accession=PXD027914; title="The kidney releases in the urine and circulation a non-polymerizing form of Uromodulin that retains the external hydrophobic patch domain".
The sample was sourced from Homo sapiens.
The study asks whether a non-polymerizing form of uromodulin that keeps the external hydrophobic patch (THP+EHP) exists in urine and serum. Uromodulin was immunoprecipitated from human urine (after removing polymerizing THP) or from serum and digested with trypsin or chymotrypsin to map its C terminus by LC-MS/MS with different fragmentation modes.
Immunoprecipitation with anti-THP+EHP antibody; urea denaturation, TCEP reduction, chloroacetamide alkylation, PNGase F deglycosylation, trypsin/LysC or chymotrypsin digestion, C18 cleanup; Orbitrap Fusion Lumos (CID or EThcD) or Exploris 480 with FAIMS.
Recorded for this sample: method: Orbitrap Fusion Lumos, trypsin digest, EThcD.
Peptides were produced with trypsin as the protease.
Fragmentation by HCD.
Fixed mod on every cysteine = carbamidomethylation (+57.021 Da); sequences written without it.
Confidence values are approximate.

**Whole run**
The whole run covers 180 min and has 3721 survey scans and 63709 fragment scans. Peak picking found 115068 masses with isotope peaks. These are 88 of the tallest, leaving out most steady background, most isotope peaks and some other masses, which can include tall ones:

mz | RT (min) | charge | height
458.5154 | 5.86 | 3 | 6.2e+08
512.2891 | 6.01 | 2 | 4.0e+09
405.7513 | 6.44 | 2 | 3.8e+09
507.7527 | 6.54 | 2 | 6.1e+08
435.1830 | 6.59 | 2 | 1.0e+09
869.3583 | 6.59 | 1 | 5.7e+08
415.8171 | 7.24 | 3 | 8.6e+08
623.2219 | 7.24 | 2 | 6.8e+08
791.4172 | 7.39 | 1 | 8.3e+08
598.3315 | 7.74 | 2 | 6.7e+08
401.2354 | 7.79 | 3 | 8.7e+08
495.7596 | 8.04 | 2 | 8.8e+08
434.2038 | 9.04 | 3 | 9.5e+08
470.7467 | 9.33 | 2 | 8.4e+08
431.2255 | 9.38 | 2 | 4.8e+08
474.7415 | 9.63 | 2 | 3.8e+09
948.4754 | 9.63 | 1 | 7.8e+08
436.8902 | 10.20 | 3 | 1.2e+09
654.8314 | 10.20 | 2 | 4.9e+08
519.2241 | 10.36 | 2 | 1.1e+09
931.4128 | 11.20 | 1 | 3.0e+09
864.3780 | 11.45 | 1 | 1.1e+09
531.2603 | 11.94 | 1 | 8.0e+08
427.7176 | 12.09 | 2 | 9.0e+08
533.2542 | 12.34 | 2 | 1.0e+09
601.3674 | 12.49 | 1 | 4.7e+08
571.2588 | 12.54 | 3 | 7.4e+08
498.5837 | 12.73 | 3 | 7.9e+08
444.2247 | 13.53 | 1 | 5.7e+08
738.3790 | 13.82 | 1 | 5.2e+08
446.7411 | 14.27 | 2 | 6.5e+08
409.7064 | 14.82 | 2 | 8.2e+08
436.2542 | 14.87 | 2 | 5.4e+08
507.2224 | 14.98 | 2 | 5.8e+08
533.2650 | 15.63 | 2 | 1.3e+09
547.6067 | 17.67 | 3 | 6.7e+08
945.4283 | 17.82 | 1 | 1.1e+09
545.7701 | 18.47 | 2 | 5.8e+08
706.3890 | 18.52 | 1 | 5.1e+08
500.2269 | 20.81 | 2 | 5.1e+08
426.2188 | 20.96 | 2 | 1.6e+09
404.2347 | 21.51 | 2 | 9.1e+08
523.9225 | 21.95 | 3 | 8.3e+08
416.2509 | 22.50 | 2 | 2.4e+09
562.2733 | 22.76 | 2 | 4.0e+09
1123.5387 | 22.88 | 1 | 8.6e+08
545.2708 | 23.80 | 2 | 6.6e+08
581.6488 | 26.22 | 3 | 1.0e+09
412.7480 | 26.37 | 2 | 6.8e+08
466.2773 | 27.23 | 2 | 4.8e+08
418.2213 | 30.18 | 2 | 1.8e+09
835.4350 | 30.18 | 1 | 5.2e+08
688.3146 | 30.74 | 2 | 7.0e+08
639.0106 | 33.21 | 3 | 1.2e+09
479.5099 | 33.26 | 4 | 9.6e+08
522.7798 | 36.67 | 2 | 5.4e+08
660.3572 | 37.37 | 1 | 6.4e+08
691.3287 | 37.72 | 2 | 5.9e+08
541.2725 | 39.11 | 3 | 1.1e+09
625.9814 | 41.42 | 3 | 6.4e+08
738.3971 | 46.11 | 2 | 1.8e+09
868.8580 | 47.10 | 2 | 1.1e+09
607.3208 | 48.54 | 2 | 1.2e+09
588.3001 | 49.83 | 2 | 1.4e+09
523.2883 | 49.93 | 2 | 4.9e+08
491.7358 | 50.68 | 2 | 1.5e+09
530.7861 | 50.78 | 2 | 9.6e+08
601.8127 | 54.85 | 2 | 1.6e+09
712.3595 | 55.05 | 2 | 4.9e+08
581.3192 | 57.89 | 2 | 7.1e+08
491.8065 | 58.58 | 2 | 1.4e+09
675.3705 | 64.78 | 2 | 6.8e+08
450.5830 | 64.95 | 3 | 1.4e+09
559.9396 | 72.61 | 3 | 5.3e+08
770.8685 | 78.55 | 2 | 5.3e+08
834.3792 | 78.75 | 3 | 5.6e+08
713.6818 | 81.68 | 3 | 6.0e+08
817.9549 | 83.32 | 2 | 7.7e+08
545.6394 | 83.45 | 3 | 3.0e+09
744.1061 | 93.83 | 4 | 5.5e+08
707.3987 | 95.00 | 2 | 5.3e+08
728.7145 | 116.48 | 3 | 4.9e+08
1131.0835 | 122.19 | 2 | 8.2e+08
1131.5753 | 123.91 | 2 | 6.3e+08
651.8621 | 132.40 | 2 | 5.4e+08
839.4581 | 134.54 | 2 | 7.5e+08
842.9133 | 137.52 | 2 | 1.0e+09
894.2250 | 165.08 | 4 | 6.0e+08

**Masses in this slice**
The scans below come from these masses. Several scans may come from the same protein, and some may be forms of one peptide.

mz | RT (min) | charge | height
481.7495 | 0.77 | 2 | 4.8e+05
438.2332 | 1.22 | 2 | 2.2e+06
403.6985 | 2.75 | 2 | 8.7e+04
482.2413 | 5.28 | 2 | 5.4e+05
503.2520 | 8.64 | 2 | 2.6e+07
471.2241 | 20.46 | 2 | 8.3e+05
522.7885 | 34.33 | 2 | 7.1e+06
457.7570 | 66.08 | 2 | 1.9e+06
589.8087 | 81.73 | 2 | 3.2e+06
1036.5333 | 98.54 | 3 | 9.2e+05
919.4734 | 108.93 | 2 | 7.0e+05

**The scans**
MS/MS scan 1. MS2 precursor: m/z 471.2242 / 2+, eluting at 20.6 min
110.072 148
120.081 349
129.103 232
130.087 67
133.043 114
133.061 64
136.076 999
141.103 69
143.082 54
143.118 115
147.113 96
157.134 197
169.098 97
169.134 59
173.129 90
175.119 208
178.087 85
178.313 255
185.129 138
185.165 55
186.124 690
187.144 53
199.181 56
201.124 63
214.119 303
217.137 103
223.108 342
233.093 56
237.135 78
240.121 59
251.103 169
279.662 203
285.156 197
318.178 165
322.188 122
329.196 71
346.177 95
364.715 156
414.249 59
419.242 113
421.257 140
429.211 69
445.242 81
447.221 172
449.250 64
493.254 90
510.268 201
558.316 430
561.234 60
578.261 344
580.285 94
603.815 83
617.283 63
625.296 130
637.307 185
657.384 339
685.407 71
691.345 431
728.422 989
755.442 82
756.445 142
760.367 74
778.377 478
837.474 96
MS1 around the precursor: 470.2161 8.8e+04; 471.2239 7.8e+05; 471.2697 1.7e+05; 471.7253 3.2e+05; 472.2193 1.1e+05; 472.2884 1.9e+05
Top candidate: YSLMENGK, very strong
Protein: Apolipoprotein D (APOD, P05090)
Peak assignments: 129.103 y1-H2O, 130.087 y1-NH3, 136.076 immonium Y, 147.113 y1, 186.124 y2-H2O, 223.108 a2, 233.093 b2-H2O, 251.103 b2, 318.178 y3, 346.177 y6++, 429.211 y4-H2O, 447.221 y4, 561.234 y5-NH3, 578.261 y5, 691.345 y6, 760.367 y7-H2O, 778.377 y7

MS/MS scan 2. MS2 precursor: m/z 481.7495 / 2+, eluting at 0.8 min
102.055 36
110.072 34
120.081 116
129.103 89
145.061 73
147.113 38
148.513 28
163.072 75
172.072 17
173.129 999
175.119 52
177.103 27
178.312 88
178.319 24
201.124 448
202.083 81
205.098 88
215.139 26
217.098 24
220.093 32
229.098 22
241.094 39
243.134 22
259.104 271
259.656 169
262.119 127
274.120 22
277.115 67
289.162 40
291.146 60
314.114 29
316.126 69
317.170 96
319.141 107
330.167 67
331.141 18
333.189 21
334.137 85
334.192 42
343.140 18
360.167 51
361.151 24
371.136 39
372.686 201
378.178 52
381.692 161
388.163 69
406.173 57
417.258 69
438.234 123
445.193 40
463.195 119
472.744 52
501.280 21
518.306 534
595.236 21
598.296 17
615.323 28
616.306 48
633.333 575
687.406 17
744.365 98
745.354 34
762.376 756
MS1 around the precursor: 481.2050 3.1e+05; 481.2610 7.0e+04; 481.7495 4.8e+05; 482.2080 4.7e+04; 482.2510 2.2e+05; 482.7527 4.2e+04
Top candidate: SLEDTKNR, very strong
Protein: Keratin, type I cytoskeletal 9 (KRT9, P35527) (or a close relative), a common contaminant
Peak assignments: 102.055 immonium E, 173.129 a2, 175.119 y1, 201.124 b2, 215.139 LE-CO internal, 243.134 LE internal, 259.656 y4++, 289.162 y2, 317.170 y5++, 330.167 b3, 372.686 y6-H2O++, 381.692 y6++, 417.258 y3, 438.234 y7++, 445.193 b4, 472.744 prec-H2O++, 501.280 y4-NH3, 518.306 y4, 615.323 y5-H2O, 616.306 y5-NH3, 633.333 y5, 744.365 y6-H2O, 745.354 y6-NH3, 762.376 y6

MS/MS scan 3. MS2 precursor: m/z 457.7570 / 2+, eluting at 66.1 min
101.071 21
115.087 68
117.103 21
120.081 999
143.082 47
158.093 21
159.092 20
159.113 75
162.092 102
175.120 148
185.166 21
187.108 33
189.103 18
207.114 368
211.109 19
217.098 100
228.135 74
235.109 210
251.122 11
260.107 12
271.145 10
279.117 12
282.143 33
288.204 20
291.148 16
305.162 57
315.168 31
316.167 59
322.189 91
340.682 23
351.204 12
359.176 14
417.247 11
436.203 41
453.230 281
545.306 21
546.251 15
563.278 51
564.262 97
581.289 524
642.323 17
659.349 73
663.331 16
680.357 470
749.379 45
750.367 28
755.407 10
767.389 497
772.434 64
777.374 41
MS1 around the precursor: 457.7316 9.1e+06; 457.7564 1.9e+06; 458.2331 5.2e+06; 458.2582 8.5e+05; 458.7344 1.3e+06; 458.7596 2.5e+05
Top candidate: (carb)-VLNQELR, weak
Protein: Apolipoprotein D (APOD, P05090), if the peptide is right
Peak assignments: 101.071 immonium Q, 115.087 a1, 143.082 b1, 158.093 y1-NH3, 175.120 y1, 288.204 y2, 417.247 y3, 545.306 y4, 642.323 y5-NH3, 659.349 y5, 755.407 y6-NH3, 772.434 y6

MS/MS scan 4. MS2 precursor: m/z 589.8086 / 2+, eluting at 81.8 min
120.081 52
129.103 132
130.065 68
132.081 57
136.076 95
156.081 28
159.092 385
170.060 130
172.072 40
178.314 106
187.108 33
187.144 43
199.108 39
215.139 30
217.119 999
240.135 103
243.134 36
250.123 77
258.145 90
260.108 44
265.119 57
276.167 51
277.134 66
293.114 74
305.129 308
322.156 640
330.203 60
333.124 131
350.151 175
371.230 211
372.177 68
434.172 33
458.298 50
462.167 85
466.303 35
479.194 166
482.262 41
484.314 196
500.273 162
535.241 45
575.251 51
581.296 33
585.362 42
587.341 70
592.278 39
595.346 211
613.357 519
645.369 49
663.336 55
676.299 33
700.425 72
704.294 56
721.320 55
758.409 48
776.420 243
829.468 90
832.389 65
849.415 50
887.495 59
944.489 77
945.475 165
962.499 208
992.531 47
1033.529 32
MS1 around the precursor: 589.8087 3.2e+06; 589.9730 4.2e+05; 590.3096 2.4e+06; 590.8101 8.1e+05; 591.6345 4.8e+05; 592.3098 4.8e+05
Top candidate: WYEIEKIPT, very strong
Protein: Apolipoprotein D (APOD, P05090)
Peak assignments: 136.076 immonium Y, 159.092 immonium W, 199.108 y2-H2O, 215.139 EI-CO internal, 217.119 y2, 240.135 EK-H2O internal, 243.134 EI internal, 258.145 EK internal, 265.119 YE-CO internal, 293.114 YE internal, 322.156 a2, 330.203 y3, 350.151 b2, 371.230 IEK internal, 372.177 EIE internal, 458.298 y4, 479.194 b3, 484.314 IEKI internal, 500.273 EIEK internal, 535.241 YEIE internal, 581.296 prec-NH3++, 587.341 y5, 592.278 b4, 700.425 y6, 721.320 b5, 829.468 y7, 832.389 b6-NH3, 849.415 b6, 944.489 b7-H2O, 945.475 b7-NH3, 962.499 b7, 992.531 y8

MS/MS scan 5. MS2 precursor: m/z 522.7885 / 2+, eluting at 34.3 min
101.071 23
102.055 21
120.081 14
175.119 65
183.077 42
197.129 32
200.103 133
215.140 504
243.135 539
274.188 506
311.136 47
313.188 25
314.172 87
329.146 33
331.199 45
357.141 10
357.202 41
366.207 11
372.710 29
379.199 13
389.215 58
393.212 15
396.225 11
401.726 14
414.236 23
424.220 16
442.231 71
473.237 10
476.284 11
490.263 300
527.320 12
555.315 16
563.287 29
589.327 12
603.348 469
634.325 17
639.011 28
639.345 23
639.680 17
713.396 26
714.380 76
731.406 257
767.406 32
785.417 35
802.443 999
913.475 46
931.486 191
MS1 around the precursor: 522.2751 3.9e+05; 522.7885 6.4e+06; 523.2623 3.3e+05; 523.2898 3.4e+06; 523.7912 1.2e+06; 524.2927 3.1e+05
Top candidate: LEAQITDVR, very strong
Protein: Keratin, type I cytoskeletal 9 (KRT9, P35527) (or a close relative), a common contaminant
Peak assignments: 101.071 immonium Q, 102.055 immonium E, 175.119 y1, 200.103 AQ internal, 215.140 a2, 243.135 b2, 274.188 y2, 311.136 EAQ-H2O internal, 313.188 AQI internal, 314.172 b3, 329.146 EAQ internal, 357.202 y6-H2O++, 366.207 y6++, 389.215 y3, 393.212 y7-NH3++, 401.726 y7++, 414.236 a4, 424.220 b4-H2O, 442.231 b4, 473.237 y4-NH3, 490.263 y4, 527.320 a5, 555.315 b5, 603.348 y5, 713.396 y6-H2O, 714.380 y6-NH3, 731.406 y6, 785.417 y7-NH3, 802.443 y7, 913.475 y8-H2O, 931.486 y8

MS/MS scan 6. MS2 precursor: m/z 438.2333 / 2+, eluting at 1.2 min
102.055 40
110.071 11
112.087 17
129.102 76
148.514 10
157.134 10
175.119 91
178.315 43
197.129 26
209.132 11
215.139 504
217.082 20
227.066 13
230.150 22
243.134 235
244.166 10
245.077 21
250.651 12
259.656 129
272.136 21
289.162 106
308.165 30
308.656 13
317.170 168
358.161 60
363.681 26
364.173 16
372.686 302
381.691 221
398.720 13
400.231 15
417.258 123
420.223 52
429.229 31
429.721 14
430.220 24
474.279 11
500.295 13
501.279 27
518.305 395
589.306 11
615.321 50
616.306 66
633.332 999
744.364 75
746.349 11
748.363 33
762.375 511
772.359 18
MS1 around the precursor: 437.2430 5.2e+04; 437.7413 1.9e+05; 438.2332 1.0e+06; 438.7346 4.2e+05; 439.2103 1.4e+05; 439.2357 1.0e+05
Compared with scan 2, the neutral mass is about 87.03 Da lighter. The peaks in common include that scan's y2, y3, y4, y4++, y5, y5++, y6 and y6++. Moved by the same mass: that scan's b3 to 243.134 (b2 here), b4 to 358.161 (b3 here).
Top candidate: LEDTKNR, very strong
Protein: Keratin, type I cytoskeletal 9 (KRT9, P35527) (or a close relative), a common contaminant
Peak assignments: 102.055 immonium E, 112.087 immonium R-NH3, 175.119 y1, 215.139 a2, 217.082 DT internal, 227.066 ED-H2O internal, 230.150 TK internal, 243.134 b2, 245.077 ED internal, 250.651 y4-H2O++, 259.656 y4++, 272.136 y2-NH3, 289.162 y2, 308.165 y5-H2O++, 308.656 y5-NH3++, 317.170 y5++, 358.161 b3, 372.686 y6-H2O++, 381.691 y6++, 400.231 y3-NH3, 417.258 y3, 429.229 prec-H2O++, 429.721 prec-NH3++, 500.295 y4-H2O, 501.279 y4-NH3, 518.305 y4, 615.321 y5-H2O, 616.306 y5-NH3, 633.332 y5, 744.364 y6-H2O, 762.375 y6

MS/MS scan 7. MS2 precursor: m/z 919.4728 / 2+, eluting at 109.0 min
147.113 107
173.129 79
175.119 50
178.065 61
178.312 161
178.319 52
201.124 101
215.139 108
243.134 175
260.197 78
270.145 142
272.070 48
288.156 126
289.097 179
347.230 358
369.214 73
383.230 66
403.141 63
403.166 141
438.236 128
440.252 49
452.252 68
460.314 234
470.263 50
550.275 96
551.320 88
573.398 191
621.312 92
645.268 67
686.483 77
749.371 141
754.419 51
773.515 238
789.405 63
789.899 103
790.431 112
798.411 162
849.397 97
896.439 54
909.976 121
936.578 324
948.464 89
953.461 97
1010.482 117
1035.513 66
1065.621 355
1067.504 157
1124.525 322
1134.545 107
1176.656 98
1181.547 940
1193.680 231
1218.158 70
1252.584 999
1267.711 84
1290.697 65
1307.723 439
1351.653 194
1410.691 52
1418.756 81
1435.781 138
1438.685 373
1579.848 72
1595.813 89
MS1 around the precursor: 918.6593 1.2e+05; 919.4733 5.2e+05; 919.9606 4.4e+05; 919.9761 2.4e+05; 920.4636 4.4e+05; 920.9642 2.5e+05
Top candidate: IECQNQEYSLLLSIK, very strong
Protein: Keratin, type I cytoskeletal 9 (KRT9, P35527) (or a close relative), a common contaminant
Peak assignments: 147.113 y1, 215.139 a2, 243.134 b2, 260.197 y2, 347.230 y3, 403.141 CQN internal, 403.166 b3, 460.314 y4, 573.398 y5, 645.268 b5, 686.483 y6, 773.515 y7, 789.405 y13-H2O++, 789.899 y13-NH3++, 798.411 y13++, 936.578 y8, 1065.621 y9, 1176.656 y10-NH3, 1193.680 y10, 1290.697 y11-NH3, 1307.723 y11, 1418.756 y12-NH3, 1435.781 y12, 1595.813 y13

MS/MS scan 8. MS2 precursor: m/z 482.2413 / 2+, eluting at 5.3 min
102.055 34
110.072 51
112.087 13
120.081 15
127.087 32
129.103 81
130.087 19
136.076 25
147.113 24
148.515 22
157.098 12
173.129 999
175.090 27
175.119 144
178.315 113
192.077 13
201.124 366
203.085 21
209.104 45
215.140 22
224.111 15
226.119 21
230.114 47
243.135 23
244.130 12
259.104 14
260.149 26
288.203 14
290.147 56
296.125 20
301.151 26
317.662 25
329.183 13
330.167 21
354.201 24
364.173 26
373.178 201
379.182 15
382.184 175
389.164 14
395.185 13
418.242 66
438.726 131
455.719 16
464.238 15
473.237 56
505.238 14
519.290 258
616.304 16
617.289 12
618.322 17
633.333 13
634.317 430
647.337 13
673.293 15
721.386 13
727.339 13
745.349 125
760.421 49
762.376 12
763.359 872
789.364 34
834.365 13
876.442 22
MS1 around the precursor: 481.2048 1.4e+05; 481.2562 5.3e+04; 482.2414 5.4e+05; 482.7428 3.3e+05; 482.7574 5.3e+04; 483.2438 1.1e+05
Against scan 2, this peptide measures about 0.98 Da heavier. The peaks in common include scan 2's b2, b3 and y1. Shifted by that mass, divided by the ion's charge: scan 2's y2 to 290.147, y3 to 418.242, y4 to 519.290, y4++ to 260.149, y5 to 634.317.
Top candidate: SLEDTKN(deam)R, very strong
Protein: Keratin, type I cytoskeletal 9 (KRT9, P35527) (or a close relative), a common contaminant
Peak assignments: 102.055 immonium E, 112.087 immonium R-NH3, 173.129 a2, 175.119 y1, 201.124 b2, 215.140 LE-CO internal, 243.135 LE internal, 244.130 KN(deam) internal, 260.149 y4++, 290.147 y2, 317.662 y5++, 330.167 b3, 373.178 y6-H2O++, 382.184 y6++, 395.185 b7++, 418.242 y3, 438.726 y7++, 473.237 prec-H2O++, 519.290 y4, 616.304 y5-H2O, 617.289 y5-NH3, 634.317 y5, 745.349 y6-H2O, 763.359 y6, 789.364 b7, 876.442 y7

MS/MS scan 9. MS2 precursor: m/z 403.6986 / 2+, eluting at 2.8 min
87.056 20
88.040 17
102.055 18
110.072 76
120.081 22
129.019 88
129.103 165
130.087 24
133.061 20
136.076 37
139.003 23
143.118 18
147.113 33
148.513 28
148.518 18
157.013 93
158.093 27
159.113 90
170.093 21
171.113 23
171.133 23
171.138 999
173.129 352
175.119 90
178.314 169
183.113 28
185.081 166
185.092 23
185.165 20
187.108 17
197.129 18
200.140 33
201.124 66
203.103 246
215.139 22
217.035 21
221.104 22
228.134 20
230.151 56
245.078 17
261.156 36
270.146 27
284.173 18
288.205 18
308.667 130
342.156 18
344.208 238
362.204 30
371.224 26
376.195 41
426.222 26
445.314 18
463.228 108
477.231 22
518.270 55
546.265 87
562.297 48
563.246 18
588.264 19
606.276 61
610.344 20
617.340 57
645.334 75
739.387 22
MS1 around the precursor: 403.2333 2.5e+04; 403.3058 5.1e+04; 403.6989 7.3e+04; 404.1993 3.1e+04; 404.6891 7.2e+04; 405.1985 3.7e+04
Relative to scan 2, this peptide measures about 156.10 Da lighter. Shared peaks include scan 2's b2. Shifted by that mass: that scan's y2 to 133.061 (y1 here), y3 to 261.156 (y2 here), y4 to 362.204 (y3 here), y5 to 477.231 (y4 here), y6 to 606.276 (y5 here).
Top candidate: SLEDTKN, moderate
Protein: Keratin, type I cytoskeletal 9 (KRT9, P35527) (or a close relative), a common contaminant, if the peptide is right
Peak assignments: 87.056 immonium N, 88.040 immonium D, 102.055 immonium E, 133.061 y1, 173.129 a2, 183.113 b2-H2O, 201.124 b2, 261.156 y2, 362.204 y3, 477.231 y4, 588.264 y5-H2O, 606.276 y5

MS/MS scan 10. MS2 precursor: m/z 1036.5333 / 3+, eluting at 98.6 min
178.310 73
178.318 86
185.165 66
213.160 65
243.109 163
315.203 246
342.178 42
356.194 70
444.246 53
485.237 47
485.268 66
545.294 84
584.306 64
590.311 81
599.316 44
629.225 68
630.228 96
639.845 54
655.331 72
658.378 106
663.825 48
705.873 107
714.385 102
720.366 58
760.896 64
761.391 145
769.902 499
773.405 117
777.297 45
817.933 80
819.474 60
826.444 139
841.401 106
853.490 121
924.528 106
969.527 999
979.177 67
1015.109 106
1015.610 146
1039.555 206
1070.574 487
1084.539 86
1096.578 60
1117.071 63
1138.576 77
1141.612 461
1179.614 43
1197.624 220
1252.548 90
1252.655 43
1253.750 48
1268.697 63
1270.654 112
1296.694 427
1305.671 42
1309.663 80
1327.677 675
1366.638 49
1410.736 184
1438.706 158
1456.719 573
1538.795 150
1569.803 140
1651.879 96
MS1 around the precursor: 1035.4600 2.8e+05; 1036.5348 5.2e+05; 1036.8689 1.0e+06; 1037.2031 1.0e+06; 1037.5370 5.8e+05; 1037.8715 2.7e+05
Top candidate: VLNQELRADGTVNQIEGEATPVN(deam)LTEPAK, very strong
Protein: Apolipoprotein D (APOD, P05090)
Peak assignments: 185.165 a2, 213.160 b2, 243.109 NQ internal, 315.203 y3, 342.178 VNQ internal, 356.194 LNQ internal, 444.246 y4, 485.237 LNQE internal, 485.268 y9++, 545.294 y5, 584.306 b5, 590.311 b11-H2O++, 599.316 b11++, 639.845 b12-H2O++, 655.331 y13-H2O++, 658.378 y6, 705.873 b13++, 760.896 b14-H2O++, 761.391 b14-NH3++, 769.902 b14++, 773.405 y7, 817.933 b15-NH3++, 826.444 b15++, 853.490 b7, 924.528 b8, 969.527 y9, 1039.555 b9, 1070.574 y10, 1096.578 b10, 1141.612 y11, 1179.614 b11-H2O, 1197.624 b11, 1252.655 y12-H2O, 1268.697 a12, 1270.654 y12, 1296.694 b12, 1309.663 y13-H2O, 1327.677 y13, 1410.736 b13, 1438.706 y14-H2O, 1456.719 y14, 1538.795 b14, 1569.803 y15, 1651.879 b15

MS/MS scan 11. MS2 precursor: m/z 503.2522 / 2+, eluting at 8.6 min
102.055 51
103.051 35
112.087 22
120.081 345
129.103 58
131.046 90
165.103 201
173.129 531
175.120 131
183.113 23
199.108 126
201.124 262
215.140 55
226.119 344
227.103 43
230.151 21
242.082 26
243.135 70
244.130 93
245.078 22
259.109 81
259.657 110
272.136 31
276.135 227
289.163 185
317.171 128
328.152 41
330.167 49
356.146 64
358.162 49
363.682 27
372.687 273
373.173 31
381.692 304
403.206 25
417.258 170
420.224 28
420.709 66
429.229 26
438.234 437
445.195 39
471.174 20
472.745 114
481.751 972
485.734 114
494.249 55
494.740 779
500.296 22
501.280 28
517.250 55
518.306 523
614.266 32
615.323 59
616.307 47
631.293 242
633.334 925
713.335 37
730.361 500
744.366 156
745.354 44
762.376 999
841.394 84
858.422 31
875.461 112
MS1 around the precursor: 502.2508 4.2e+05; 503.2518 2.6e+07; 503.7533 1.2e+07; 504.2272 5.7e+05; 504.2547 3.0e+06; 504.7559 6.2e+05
Compared with scan 2, this peptide measures about 43.01 Da heavier. Recurring here: that scan's y3, y4, y4++, y5, y5++, y6, y6++ and y7++. Shifted by that mass: that scan's b2 to 244.130, b3 to 373.173.
Top candidate: (carb)-SLEDTKNR, strong
Protein: Keratin, type I cytoskeletal 9 (KRT9, P35527) (or a close relative), a common contaminant
Peak assignments: 102.055 immonium E, 103.051 a1, 112.087 immonium R-NH3, 131.046 b1, 175.120 y1, 215.140 LE-CO internal, 226.119 b2-H2O, 230.151 TK internal, 243.135 LE internal, 244.130 b2, 245.078 ED internal, 259.657 y4++, 272.136 y2-NH3, 289.163 y2, 317.171 y5++, 358.162 LED internal, 372.687 y6-H2O++, 373.173 b3, 381.692 y6++, 417.258 y3, 429.229 y7-H2O++, 438.234 y7++, 494.249 prec-H2O++, 494.740 prec-NH3++, 500.296 y4-H2O, 501.280 y4-NH3, 518.306 y4, 615.323 y5-H2O, 616.307 y5-NH3, 633.334 y5, 744.366 y6-H2O, 745.354 y6-NH3, 762.376 y6, 875.461 y7

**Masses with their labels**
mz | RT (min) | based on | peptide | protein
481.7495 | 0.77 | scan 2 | SLEDTKNR | KRT9 (or a close relative), a contaminant
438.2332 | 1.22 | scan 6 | LEDTKNR | KRT9 (or a close relative), a contaminant
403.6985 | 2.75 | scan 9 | SLEDTKN (uncertain) | KRT9 (or a close relative), a contaminant, if the peptide is right
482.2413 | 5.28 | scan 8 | SLEDTKN(deam)R | KRT9 (or a close relative), a contaminant
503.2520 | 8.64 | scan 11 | (carb)-SLEDTKNR | KRT9 (or a close relative), a contaminant
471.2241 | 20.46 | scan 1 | YSLMENGK | APOD
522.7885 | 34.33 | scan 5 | LEAQITDVR | KRT9 (or a close relative), a contaminant
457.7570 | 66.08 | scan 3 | (carb)-VLNQELR (only a guess) | APOD, if the peptide is right
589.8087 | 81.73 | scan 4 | WYEIEKIPT | APOD
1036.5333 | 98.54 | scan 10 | VLNQELRADGTVNQIEGEATPVN(deam)LTEPAK | APOD
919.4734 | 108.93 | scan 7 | IECQNQEYSLLLSIK | KRT9 (or a close relative), a contaminant

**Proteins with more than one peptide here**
- Scans 1, 4 and 10: 3 peptides of Apolipoprotein D (APOD, P05090). These scans cover residues 46-54, 66-73 and 76-104 of its 189 residues. Scan 3 may belong here too.
- Scans 2, 5, 6, 7, 8 and 11: 4 peptides of Keratin, type I cytoskeletal 9 (KRT9, P35527), a common contaminant. These scans cover residues 397-404, 419-427 and 430-444 of its 623 residues. Scan 9 may belong here too.